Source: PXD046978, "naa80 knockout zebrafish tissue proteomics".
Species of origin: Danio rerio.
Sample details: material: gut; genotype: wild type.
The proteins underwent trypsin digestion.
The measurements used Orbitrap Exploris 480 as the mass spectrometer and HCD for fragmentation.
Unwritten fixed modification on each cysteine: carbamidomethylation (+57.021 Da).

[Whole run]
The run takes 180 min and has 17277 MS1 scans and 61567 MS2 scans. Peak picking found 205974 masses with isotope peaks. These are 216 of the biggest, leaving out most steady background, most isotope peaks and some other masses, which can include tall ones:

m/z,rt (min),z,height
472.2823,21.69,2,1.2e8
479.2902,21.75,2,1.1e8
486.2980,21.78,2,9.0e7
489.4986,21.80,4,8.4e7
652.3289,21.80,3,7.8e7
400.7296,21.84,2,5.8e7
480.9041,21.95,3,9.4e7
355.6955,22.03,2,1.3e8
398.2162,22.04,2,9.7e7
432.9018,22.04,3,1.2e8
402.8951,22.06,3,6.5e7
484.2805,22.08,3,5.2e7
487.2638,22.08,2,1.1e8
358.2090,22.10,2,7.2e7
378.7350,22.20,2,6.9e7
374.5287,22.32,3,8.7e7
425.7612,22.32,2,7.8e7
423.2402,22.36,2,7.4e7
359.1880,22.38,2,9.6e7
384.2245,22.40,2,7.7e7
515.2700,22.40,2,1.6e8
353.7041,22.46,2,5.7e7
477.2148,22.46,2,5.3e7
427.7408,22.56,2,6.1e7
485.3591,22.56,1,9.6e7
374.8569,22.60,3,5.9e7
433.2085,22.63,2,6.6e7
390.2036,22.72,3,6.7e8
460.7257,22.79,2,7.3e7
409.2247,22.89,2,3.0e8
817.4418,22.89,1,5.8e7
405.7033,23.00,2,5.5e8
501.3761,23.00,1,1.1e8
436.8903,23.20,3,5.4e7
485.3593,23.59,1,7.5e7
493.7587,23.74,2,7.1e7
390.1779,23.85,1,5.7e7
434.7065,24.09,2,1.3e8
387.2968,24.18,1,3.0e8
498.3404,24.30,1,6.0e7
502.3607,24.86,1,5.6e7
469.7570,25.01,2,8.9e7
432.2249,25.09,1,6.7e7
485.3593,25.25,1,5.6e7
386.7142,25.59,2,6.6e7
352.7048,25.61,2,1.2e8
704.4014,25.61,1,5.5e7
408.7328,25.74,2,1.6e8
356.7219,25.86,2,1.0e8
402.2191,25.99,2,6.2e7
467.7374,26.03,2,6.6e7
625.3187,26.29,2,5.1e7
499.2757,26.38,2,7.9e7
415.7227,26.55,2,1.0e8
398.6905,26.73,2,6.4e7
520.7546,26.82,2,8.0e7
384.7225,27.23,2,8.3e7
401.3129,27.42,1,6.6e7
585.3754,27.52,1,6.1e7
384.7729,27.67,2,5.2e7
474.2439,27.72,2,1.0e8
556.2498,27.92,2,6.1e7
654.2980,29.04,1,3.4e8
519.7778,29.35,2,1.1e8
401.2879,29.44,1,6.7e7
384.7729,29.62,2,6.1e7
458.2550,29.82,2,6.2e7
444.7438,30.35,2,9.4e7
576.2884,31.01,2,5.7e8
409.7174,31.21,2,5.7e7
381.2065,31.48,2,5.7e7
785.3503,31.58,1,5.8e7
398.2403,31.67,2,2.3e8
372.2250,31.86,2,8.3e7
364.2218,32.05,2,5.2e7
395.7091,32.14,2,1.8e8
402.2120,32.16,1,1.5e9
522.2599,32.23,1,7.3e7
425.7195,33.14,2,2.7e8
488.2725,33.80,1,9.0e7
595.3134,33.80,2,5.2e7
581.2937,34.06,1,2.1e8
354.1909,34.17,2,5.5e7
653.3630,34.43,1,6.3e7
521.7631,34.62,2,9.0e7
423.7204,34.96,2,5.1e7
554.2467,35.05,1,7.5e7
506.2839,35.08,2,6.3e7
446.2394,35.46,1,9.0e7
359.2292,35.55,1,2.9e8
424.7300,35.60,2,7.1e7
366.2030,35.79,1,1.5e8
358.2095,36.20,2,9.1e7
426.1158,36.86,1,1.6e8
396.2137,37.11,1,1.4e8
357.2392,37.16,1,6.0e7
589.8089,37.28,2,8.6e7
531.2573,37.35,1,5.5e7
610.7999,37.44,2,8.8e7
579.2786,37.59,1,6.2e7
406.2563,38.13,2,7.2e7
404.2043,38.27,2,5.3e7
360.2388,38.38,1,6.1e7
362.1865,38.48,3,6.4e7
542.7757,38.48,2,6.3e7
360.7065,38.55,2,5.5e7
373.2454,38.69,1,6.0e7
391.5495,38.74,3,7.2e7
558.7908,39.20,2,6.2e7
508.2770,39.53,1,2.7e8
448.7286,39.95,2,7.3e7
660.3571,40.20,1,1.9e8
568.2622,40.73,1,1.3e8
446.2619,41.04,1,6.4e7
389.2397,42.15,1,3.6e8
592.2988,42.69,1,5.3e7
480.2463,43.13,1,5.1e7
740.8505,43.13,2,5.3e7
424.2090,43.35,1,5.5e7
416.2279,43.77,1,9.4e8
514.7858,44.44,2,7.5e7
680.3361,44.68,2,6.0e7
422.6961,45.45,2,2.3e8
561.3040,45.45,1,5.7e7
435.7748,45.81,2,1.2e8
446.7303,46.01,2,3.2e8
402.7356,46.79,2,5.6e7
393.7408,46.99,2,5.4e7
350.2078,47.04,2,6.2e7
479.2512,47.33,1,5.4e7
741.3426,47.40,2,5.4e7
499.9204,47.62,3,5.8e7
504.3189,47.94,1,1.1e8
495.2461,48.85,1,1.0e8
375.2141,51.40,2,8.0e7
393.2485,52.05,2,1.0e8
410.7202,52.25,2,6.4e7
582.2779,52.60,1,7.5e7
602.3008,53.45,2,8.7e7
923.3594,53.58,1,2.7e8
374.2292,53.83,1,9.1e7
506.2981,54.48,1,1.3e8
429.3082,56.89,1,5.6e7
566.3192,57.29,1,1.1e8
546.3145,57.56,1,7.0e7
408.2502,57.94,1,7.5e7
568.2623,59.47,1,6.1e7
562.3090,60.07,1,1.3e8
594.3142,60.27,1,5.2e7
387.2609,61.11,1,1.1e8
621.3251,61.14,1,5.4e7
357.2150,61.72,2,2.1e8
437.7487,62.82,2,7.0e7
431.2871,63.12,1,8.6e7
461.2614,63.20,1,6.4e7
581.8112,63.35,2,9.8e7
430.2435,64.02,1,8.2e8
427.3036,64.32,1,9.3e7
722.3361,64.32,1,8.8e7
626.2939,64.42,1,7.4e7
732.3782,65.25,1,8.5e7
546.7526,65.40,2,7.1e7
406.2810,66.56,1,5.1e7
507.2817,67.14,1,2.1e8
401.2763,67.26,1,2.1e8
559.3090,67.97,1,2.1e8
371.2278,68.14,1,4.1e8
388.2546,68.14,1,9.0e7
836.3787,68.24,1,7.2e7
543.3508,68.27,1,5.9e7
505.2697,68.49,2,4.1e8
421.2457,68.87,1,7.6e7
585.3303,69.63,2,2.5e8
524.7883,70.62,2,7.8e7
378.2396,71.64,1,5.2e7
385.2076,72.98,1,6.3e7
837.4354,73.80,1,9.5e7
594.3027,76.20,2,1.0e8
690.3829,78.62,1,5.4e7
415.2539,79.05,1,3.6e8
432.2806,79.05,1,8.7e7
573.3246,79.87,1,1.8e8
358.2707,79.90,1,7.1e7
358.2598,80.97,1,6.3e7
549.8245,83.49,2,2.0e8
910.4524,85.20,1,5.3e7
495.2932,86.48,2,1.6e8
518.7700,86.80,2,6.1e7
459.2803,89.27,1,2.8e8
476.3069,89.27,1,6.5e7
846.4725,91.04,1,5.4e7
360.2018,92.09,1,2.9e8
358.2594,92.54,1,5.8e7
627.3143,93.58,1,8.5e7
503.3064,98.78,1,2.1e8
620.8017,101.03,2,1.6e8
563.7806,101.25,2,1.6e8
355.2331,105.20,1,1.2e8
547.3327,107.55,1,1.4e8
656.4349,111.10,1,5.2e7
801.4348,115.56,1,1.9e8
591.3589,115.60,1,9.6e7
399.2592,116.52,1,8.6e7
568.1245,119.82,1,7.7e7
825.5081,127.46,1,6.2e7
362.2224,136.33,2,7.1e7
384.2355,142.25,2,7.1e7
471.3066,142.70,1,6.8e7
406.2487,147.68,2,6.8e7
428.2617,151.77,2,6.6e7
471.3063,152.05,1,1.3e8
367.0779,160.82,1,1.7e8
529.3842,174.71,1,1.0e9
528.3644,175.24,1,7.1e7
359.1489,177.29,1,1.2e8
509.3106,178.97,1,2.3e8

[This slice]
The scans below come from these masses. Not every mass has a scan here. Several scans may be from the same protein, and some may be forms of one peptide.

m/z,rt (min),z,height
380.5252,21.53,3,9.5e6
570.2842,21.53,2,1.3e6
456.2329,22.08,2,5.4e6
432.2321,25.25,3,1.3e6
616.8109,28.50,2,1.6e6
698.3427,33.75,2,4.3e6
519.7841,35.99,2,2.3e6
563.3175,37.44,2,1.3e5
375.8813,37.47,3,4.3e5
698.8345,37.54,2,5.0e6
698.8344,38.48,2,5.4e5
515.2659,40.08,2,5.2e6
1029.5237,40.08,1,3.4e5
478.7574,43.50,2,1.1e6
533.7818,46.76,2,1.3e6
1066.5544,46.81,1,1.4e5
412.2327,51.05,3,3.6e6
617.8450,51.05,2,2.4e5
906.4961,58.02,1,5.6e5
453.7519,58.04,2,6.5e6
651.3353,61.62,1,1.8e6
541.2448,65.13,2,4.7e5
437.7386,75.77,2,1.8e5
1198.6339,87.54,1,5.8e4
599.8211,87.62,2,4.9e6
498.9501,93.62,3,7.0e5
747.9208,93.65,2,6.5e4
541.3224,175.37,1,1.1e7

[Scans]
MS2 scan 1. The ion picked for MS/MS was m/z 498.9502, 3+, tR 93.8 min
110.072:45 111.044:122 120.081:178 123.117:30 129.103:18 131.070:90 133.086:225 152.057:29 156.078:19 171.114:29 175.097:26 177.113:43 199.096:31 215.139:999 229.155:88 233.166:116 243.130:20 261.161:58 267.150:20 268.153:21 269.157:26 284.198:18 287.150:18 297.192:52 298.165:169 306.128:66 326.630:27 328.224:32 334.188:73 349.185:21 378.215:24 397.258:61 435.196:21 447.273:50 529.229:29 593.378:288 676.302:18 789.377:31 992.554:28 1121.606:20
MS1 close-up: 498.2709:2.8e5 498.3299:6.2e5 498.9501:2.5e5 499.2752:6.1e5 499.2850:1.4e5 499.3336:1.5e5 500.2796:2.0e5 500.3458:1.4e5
Peptide matches: {"IFLEDNGLPVHIK": "very high"}
From: Cytochrome c oxidase subunit 7A1, mitochondrial (cox7a1, Q08CE7)
Assigned peaks: 110.07 = imm H | 120.08 = imm F | 129.10 = y1-H2O | 233.17 = a2 | 261.16 = b2 | 297.19 = y5^2 | 334.19 = internal-PVH | 397.26 = y3 | 447.27 = internal-LPVH | 593.38 = y5 | 789.38 = b7 | 992.55 = y9 | 1121.61 = y10

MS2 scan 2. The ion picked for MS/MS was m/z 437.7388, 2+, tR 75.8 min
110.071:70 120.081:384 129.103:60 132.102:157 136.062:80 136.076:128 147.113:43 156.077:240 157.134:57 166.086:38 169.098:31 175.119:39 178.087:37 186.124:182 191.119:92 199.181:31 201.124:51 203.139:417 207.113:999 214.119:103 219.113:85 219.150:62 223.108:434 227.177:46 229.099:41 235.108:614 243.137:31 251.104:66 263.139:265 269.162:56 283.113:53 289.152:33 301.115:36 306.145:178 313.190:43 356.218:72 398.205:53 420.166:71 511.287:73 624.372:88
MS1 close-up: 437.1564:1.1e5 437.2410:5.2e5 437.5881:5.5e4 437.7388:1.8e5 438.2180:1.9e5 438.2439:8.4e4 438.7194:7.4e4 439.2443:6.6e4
Peptide matches: {"SYLIEIH": "high"}
From: Caveolin (cav1, Q6YLH9)
Assigned peaks: 110.07 = imm H | 136.08 = imm Y | 156.08 = y1 | 223.11 = a2 | 251.10 = b2 | 269.16 = y2 | 356.22 = internal-LIE | 398.21 = y3 | 511.29 = y4 | 624.37 = y5

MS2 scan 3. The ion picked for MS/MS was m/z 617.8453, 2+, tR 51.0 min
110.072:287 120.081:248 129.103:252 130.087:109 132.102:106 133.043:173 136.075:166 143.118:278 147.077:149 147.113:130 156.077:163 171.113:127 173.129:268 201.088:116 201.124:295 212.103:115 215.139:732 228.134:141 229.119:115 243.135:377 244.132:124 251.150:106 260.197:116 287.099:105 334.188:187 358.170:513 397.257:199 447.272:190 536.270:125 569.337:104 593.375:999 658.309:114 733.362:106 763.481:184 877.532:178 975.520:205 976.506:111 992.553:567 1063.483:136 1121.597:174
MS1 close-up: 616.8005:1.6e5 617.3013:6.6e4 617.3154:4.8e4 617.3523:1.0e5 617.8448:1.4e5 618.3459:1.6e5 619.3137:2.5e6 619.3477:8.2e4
Compared with scan 1, this peptide measures about 260.15 Da lighter. Shared peaks include that scan's y3, y5, y9 and y10.
Peptide matches: {"LEDNGLPVHIK": "very high"}
From: Cytochrome c oxidase subunit 7A1, mitochondrial (cox7a1, Q08CE7)
Assigned peaks: 110.07 = imm H | 129.10 = y1-H2O | 130.09 = y1-NH3 | 143.12 = internal-GL-CO | 147.11 = y1 | 171.11 = internal-GL | 215.14 = a2 | 243.14 = b2 | 251.15 = internal-HI | 260.20 = y2 | 287.10 = internal-DNG | 334.19 = internal-PVH | 397.26 = y3 | 447.27 = internal-LPVH | 593.38 = y5 | 763.48 = y7 | 877.53 = y8 | 975.52 = y9-NH3 | 992.55 = y9 | 1121.60 = y10

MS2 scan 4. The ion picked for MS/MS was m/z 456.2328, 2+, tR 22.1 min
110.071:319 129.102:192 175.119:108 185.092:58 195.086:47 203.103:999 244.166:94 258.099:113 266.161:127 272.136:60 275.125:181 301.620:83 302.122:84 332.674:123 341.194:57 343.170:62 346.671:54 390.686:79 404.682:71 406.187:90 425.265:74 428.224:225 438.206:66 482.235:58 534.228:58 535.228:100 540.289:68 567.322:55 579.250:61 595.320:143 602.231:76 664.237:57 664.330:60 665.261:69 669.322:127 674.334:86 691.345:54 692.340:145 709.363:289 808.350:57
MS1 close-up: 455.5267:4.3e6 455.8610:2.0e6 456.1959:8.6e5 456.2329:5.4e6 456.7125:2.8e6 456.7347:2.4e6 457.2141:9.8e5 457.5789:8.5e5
Peptide matches: {"HKTDLNPS": "very high"}
From: creatine kinase (ckba, A0A8M6Z2B4)
Assigned peaks: 110.07 = imm H | 185.09 = y2-H2O | 203.10 = y2 | 266.16 = b2 | 346.67 = b6-NH3^2 | 482.24 = b4 | 567.32 = a5 | 595.32 = b5 | 692.34 = b6-NH3 | 709.36 = b6

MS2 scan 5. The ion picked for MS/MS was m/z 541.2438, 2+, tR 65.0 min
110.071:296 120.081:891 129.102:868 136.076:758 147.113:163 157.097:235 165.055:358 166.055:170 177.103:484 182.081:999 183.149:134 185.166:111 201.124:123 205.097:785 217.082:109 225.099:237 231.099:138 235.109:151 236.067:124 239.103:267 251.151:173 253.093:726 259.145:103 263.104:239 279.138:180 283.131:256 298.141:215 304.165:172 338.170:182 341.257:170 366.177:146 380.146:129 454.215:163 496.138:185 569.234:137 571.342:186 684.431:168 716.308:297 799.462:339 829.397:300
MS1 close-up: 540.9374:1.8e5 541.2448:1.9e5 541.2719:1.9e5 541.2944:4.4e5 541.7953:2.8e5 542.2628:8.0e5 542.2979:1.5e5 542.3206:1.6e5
Peptide matches: {"DHLFDCFK": "very high"}
From: ubiquitinyl hydrolase 1 (usp9, A0A8M2BF50)
Assigned peaks: 110.07 = imm H | 120.08 = imm F | 129.10 = y1-H2O | 147.11 = y1 | 225.10 = a2 | 253.09 = b2 | 366.18 = b3 | 454.22 = y3 | 569.23 = y4 | 716.31 = y5 | 829.40 = y6

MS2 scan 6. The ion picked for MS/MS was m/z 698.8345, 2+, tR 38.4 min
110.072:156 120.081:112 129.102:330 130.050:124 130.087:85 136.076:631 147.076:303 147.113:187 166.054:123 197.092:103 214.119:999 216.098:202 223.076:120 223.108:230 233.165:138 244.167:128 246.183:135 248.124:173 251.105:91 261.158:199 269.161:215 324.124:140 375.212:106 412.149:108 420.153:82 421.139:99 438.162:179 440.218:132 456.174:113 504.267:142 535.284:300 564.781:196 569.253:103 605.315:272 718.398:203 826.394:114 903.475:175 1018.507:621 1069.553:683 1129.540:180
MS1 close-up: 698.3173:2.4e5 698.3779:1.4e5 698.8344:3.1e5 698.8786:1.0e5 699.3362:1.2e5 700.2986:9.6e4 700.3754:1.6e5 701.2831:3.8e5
Peptide matches: {"YSQN(+0.98)GQLTEEVK": "very high"}
From: Si:ch211-137i24.10 (tm4sf21a, A2BEN8)
Assigned peaks: 129.10 = y1-H2O | 130.09 = y1-NH3 | 136.08 = imm Y | 147.11 = y1 | 223.11 = a2 | 246.18 = y2 | 251.11 = b2 | 504.27 = y4 | 564.78 = y10-H2O^2 | 605.32 = y5 | 718.40 = y6 | 903.48 = y8 | 1018.51 = y9 | 1129.54 = y10-NH3

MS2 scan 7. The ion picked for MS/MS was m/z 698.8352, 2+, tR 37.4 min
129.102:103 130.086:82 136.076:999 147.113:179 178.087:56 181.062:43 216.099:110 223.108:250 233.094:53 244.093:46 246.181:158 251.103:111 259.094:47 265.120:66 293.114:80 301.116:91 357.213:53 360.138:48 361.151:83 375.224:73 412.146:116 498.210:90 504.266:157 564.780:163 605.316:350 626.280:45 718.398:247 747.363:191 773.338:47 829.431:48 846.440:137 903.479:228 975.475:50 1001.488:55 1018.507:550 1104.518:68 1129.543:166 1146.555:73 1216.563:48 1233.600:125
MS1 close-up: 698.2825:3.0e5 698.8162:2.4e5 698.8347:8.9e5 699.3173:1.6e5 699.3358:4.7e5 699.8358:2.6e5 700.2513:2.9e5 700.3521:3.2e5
Same precursor as scan 6. The peaks in common include that scan's b2, y1, y2, y4, y5, y6, y8 and y9.
Peptide matches: {"YSQN(+0.98)GQLTEEVK": "very high"}
From: Si:ch211-137i24.10 (tm4sf21a, A2BEN8)
Assigned peaks: 129.10 = y1-H2O | 130.09 = y1-NH3 | 136.08 = imm Y | 147.11 = y1 | 216.10 = internal-SQ | 223.11 = a2 | 233.09 = b2-H2O | 244.09 = internal-QN(+0.98) | 246.18 = y2 | 251.10 = b2 | 259.09 = internal-EE | 301.12 = internal-QN(+0.98)G | 357.21 = y3-H2O | 360.14 = internal-TEE | 361.15 = b3-H2O | 375.22 = y3 | 504.27 = y4 | 564.78 = y10-H2O^2 | 605.32 = y5 | 718.40 = y6 | 829.43 = y7-NH3 | 903.48 = y8 | 1001.49 = y9-NH3 | 1018.51 = y9 | 1129.54 = y10-NH3 | 1146.56 = y10 | 1216.56 = y11-NH3 | 1233.60 = y11

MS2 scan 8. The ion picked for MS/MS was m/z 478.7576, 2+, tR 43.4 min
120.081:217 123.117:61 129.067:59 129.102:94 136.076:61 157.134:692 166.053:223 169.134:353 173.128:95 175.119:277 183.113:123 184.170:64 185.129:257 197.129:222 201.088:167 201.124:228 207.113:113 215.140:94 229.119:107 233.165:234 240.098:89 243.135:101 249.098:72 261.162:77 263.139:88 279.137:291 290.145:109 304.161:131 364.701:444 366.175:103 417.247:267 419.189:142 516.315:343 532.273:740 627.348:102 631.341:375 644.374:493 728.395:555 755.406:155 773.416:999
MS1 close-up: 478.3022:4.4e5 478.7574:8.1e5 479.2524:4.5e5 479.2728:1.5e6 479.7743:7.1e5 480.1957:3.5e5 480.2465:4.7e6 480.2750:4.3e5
Peptide matches: {"LDPVIEDR": "very high"}
From: creatine kinase (ckba, A0A8M6Z2B4) (or a close relative)
Assigned peaks: 175.12 = y1 | 201.12 = a2 | 229.12 = b2 | 290.15 = y2 | 364.70 = y6^2 | 419.19 = y3 | 532.27 = y4 | 631.34 = y5 | 728.40 = y6

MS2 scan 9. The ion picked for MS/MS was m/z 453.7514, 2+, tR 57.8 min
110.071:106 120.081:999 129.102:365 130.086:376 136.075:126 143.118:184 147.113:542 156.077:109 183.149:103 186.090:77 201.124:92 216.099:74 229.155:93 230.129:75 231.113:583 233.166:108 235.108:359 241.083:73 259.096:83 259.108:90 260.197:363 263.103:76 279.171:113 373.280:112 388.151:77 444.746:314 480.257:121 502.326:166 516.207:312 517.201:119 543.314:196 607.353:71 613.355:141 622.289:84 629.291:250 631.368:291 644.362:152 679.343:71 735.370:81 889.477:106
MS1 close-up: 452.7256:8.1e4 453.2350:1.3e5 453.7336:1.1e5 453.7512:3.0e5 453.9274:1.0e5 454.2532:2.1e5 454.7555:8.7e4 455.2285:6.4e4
Peptide matches: {"QFEEILK": "very high"}
From: creatine kinase (ckba, A0A8M6Z2B4)
Assigned peaks: 120.08 = imm F | 129.10 = y1-H2O | 130.09 = y1-NH3 | 147.11 = y1 | 259.11 = b2-NH3 | 260.20 = y2 | 373.28 = y3 | 388.15 = b3-NH3 | 444.75 = precursor-H2O^2 | 502.33 = y4 | 516.21 = b4-H2O | 613.36 = y5-H2O | 629.29 = b5-H2O | 631.37 = y5

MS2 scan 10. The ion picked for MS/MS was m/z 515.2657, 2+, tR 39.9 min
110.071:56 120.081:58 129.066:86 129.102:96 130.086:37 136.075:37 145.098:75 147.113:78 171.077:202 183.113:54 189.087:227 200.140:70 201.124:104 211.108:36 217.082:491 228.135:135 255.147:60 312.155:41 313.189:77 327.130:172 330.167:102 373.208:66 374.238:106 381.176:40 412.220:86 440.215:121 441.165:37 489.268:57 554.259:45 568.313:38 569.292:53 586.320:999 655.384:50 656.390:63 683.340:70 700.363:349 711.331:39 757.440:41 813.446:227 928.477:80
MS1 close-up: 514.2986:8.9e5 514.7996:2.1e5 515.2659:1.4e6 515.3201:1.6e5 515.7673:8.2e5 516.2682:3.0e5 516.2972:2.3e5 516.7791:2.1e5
Peptide matches: {"TDLNPDNLK": "very high"}
From: a variant or close relative of creatine kinase (ckba, A0A8M6Z2B4)
Assigned peaks: 129.10 = y1-H2O | 130.09 = y1-NH3 | 147.11 = y1 | 189.09 = a2 | 200.14 = internal-LN-CO | 217.08 = b2 | 228.14 = internal-LN | 312.16 = b3-H2O | 327.13 = internal-NPD | 330.17 = b3 | 374.24 = y3 | 440.22 = internal-DLNP | 489.27 = y4 | 568.31 = y5-H2O | 569.29 = y5-NH3 | 586.32 = y5 | 683.34 = y6-NH3 | 700.36 = y6 | 813.45 = y7 | 928.48 = y8

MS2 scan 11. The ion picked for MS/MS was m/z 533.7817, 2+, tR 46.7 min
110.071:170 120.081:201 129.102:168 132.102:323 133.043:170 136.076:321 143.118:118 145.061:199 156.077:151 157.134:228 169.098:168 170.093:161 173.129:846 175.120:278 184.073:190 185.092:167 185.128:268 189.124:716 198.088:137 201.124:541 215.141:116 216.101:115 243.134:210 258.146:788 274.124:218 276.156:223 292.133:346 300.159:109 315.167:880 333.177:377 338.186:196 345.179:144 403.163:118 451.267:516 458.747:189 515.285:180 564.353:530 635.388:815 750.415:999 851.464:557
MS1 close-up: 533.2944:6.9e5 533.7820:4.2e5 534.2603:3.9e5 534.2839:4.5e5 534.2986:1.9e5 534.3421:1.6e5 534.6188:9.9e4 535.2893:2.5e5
Peptide matches: {"GGTTDAILYR": "very high"}
From: Cytochrome c oxidase subunit 7A1, mitochondrial (cox7a1, Q08CE7)
Assigned peaks: 136.08 = imm Y | 175.12 = y1 | 198.09 = b3-H2O | 216.10 = b3 | 338.19 = y2 | 451.27 = y3 | 564.35 = y4 | 635.39 = y5 | 750.42 = y6 | 851.46 = y7

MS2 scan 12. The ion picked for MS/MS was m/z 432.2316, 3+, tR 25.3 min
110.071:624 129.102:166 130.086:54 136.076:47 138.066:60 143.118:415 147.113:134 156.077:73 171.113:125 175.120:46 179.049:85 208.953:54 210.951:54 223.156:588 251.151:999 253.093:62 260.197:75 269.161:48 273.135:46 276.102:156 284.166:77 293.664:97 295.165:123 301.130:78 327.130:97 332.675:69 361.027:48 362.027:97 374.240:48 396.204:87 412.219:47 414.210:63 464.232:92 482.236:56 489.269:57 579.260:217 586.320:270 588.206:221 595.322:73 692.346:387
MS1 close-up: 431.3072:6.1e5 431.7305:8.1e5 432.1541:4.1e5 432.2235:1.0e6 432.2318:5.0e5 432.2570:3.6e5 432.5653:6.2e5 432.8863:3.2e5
Compared with scan 10, this peptide measures about 265.16 Da heavier. The peaks in common include scan 10's y1, y3, y4 and y5. Shifted by that mass: that scan's b2 to 482.24 (b4 here), b3 to 595.32 (b5 here).
Peptide matches: {"HKTDLNPDNLK": "very high"}
From: a variant or close relative of creatine kinase (ckba, A0A8M6Z2B4)
Assigned peaks: 110.07 = imm H | 129.10 = y1-H2O | 130.09 = y1-NH3 | 147.11 = y1 | 260.20 = y2 | 293.66 = y5^2 | 327.13 = internal-NPD | 374.24 = y3 | 482.24 = b4 | 489.27 = y4 | 586.32 = y5 | 595.32 = b5

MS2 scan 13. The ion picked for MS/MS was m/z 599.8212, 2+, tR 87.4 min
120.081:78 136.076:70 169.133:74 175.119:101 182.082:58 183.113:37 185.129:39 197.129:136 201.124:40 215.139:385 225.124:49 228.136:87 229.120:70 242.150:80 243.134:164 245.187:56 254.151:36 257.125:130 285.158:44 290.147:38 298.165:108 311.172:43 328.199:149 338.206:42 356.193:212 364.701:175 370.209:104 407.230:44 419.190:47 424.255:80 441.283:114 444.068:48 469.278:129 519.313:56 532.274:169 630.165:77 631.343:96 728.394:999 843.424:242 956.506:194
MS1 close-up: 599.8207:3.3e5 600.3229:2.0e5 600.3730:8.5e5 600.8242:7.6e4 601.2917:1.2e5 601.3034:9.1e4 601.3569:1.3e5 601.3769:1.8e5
Against scan 8, this peptide measures about 242.13 Da heavier. Shared peaks include scan 8's y1, y2, y3, y4, y5, y6 and y6^2.
Peptide matches: {"ELLDPVIEDR": "very high"}
From: creatine kinase (ckba, A0A8M6Z2B4) (or a close relative)
Assigned peaks: 169.13 = internal-PV-CO | 175.12 = y1 | 197.13 = internal-PV | 201.12 = internal-LD-CO | 215.14 = a2 | 225.12 = b2-H2O | 229.12 = internal-LD | 243.13 = b2 | 290.15 = y2 | 338.21 = b3-H2O | 364.70 = y6^2 | 419.19 = y3 | 532.27 = y4 | 631.34 = y5 | 728.39 = y6 | 843.42 = y7 | 956.51 = y8

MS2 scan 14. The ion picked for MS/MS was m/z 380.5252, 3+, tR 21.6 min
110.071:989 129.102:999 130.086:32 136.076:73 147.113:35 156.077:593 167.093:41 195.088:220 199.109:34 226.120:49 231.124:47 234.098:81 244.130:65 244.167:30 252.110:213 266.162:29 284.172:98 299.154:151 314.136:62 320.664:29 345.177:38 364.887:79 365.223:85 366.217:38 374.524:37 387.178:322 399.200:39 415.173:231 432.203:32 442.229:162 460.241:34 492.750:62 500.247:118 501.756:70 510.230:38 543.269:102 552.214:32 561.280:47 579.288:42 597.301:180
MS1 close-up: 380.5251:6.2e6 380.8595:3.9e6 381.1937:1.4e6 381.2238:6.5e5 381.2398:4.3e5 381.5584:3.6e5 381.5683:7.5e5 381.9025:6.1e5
Peptide matches: {"HGGYKPTDKH": "very high"}
From: creatine kinase (ckba, A0A8M6Z2B4)
Assigned peaks: 110.07 = imm H | 136.08 = imm Y | 156.08 = y1 | 167.09 = a2 | 195.09 = b2 | 199.11 = internal-PT | 234.10 = b3-H2O | 244.13 = internal-DK | 252.11 = b3 | 266.16 = y2-H2O | 284.17 = y2 | 299.15 = y5^2 | 314.14 = internal-PTD | 320.66 = b6^2 | 345.18 = internal-TDK | 374.52 = precursor-H2O^3 | 387.18 = a4 | 399.20 = y3 | 415.17 = b4 | 442.23 = internal-KPTD | 492.75 = b9^2 | 500.25 = y4 | 501.76 = y9^2 | 543.27 = b5 | 579.29 = y5-H2O | 597.30 = y5

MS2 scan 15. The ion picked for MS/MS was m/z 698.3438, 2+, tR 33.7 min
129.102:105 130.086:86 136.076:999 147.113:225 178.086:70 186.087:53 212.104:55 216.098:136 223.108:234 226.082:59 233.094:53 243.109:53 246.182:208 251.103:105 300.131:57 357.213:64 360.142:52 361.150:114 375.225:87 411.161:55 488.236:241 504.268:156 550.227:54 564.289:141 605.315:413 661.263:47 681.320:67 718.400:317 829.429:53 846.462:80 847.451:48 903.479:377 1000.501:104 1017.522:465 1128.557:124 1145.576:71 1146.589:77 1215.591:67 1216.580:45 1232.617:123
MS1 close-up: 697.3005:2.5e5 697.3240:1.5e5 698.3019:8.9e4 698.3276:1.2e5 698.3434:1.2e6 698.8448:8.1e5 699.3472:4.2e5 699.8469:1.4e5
Compared with scan 6, this peptide measures about 0.98 Da lighter. Recurring here: that scan's b2, y1, y2, y4, y5, y6 and y8. Moved by the same mass: that scan's y9 to 1017.52.
Peptide matches: {"YSQNGQLTEEVK": "very high"}
From: Si:ch211-137i24.10 (tm4sf21a, A2BEN8)
Assigned peaks: 129.10 = y1-H2O | 130.09 = y1-NH3 | 136.08 = imm Y | 147.11 = y1 | 186.09 = internal-GQ | 216.10 = internal-SQ | 223.11 = a2 | 233.09 = b2-H2O | 243.11 = internal-QN | 246.18 = y2 | 251.10 = b2 | 300.13 = internal-QNG | 357.21 = y3-H2O | 360.14 = internal-TEE | 361.15 = b3-H2O | 375.23 = y3 | 504.27 = y4 | 550.23 = b5 | 564.29 = y10-H2O^2 | 605.32 = y5 | 661.26 = b6-NH3 | 718.40 = y6 | 829.43 = y7-NH3 | 846.46 = y7 | 903.48 = y8 | 1000.50 = y9-NH3 | 1017.52 = y9 | 1128.56 = y10-NH3 | 1145.58 = y10 | 1146.59 = y10+i | 1215.59 = y11-NH3 | 1232.62 = y11

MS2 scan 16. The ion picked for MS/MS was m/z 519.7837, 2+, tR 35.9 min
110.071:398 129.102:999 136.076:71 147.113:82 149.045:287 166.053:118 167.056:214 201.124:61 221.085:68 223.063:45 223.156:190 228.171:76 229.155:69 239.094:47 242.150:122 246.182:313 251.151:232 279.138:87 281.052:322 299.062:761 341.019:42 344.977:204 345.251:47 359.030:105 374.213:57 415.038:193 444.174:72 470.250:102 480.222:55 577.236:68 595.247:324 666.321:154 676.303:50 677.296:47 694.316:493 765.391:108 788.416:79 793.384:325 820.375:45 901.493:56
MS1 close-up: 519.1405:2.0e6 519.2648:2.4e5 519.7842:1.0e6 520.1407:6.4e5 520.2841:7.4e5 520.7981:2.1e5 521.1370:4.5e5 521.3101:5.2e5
Peptide matches: {"HLNDDVVKV": "very high"}
From: Caveolin (cav1, Q6YLH9)
Assigned peaks: 110.07 = imm H | 223.16 = a2 | 228.17 = y2-H2O | 229.16 = y2-NH3 | 246.18 = y2 | 251.15 = b2 | 345.25 = y3 | 444.17 = internal-NDDV | 480.22 = b4 | 577.24 = b5-H2O | 595.25 = b5 | 666.32 = a6 | 676.30 = b6-H2O | 677.30 = b6-NH3 | 694.32 = b6 | 765.39 = a7 | 788.42 = y7 | 793.38 = b7 | 901.49 = y8

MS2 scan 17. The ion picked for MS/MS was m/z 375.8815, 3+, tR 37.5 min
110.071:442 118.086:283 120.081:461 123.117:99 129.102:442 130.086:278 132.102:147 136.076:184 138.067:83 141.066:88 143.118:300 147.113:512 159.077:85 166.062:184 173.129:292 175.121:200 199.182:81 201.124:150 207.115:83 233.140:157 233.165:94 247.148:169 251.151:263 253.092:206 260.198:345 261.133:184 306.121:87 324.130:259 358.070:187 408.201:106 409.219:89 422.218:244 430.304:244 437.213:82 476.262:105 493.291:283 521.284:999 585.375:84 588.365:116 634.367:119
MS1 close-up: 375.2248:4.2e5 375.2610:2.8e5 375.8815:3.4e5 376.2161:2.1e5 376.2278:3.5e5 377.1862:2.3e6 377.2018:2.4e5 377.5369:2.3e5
Peptide matches: {"ADHITGTGLLK": "very high"}
From: Persulfide dioxygenase ETHE1, mitochondrial (ethe1, Q6NWI8)
Assigned peaks: 110.07 = imm H | 129.10 = y1-H2O | 130.09 = y1-NH3 | 147.11 = y1 | 159.08 = a2 | 260.20 = y2 | 306.12 = b3-H2O | 324.13 = b3 | 409.22 = a4 | 430.30 = y4 | 437.21 = b4 | 588.37 = y6

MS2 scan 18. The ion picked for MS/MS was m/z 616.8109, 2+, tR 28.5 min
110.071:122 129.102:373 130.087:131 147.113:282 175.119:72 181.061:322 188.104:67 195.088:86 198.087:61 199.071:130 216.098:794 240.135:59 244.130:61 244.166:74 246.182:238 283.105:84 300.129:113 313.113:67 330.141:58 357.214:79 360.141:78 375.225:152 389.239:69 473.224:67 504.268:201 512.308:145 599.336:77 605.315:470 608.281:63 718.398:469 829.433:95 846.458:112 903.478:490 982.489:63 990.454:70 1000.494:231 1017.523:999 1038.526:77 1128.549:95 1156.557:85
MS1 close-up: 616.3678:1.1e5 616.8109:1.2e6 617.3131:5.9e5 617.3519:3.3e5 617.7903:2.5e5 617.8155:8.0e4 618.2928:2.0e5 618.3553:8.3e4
Compared with scan 15, this peptide measures about 163.07 Da lighter. The peaks in common include scan 15's y2, y3, y4, y5, y6, y7, y8 and y9.
Peptide matches: {"SQNGQLTEEVK": "very high"}
From: Si:ch211-137i24.10 (tm4sf21a, A2BEN8)
Assigned peaks: 129.10 = y1-H2O | 130.09 = y1-NH3 | 147.11 = y1 | 188.10 = a2 | 198.09 = b2-H2O | 199.07 = b2-NH3 | 216.10 = b2 | 246.18 = y2 | 300.13 = internal-QNG | 313.11 = b3-NH3 | 330.14 = b3 | 357.21 = y3-H2O | 360.14 = internal-TEE | 375.23 = y3 | 473.22 = internal-LTEE | 504.27 = y4 | 605.32 = y5 | 718.40 = y6 | 829.43 = y7-NH3 | 846.46 = y7 | 903.48 = y8 | 1000.49 = y9-NH3 | 1017.52 = y9 | 1128.55 = y10-NH3

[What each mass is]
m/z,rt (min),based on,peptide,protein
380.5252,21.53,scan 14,HGGYKPTDKH,ckba
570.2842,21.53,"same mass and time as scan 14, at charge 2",HGGYKPTDKH,ckba
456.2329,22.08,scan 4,HKTDLNPS,ckba
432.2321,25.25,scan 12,HKTDLNPDNLK,a variant or close relative of ckba
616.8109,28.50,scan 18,SQNGQLTEEVK,tm4sf21a
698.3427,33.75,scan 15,YSQNGQLTEEVK,tm4sf21a
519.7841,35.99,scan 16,HLNDDVVKV,cav1
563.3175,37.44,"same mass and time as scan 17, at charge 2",ADHITGTGLLK,ethe1
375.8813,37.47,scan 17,ADHITGTGLLK,ethe1
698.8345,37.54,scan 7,YSQN(+0.98)GQLTEEVK,tm4sf21a
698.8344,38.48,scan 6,YSQN(+0.98)GQLTEEVK,tm4sf21a
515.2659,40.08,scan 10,TDLNPDNLK,a variant or close relative of ckba
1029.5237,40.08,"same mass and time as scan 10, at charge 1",TDLNPDNLK,a variant or close relative of ckba
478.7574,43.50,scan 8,LDPVIEDR,ckba (or a close relative)
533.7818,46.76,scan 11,GGTTDAILYR,cox7a1
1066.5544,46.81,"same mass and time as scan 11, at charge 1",GGTTDAILYR,cox7a1
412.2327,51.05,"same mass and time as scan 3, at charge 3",LEDNGLPVHIK,cox7a1
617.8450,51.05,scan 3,LEDNGLPVHIK,cox7a1
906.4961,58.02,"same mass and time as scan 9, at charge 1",QFEEILK,ckba
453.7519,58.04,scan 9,QFEEILK,ckba
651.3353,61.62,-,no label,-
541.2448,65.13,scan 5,DHLFDCFK,usp9
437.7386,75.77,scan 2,SYLIEIH,cav1
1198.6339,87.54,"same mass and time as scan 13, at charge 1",ELLDPVIEDR,ckba (or a close relative)
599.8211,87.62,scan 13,ELLDPVIEDR,ckba (or a close relative)
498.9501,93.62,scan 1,IFLEDNGLPVHIK,cox7a1
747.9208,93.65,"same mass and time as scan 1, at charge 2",IFLEDNGLPVHIK,cox7a1
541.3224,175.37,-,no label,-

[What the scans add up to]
- Scans 1, 3 and 11: 3 peptides of Cytochrome c oxidase subunit 7A1, mitochondrial (cox7a1, Q08CE7). These scans cover residues 32-54 of its 81 residues.
- Scans 2 and 16: 2 peptides of Caveolin (cav1, Q6YLH9). These scans cover residues 61-69 and 139-145 of its 181 residues.
- Scans 4, 8, 9, 10, 12, 13 and 14: 7 peptides of creatine kinase (ckba, A0A8M6Z2B4) or of its close relatives.
- Scans 6, 7, 15 and 18: 2 peptides of Si:ch211-137i24.10 (tm4sf21a, A2BEN8). These scans cover residues 37-48 of its 191 residues.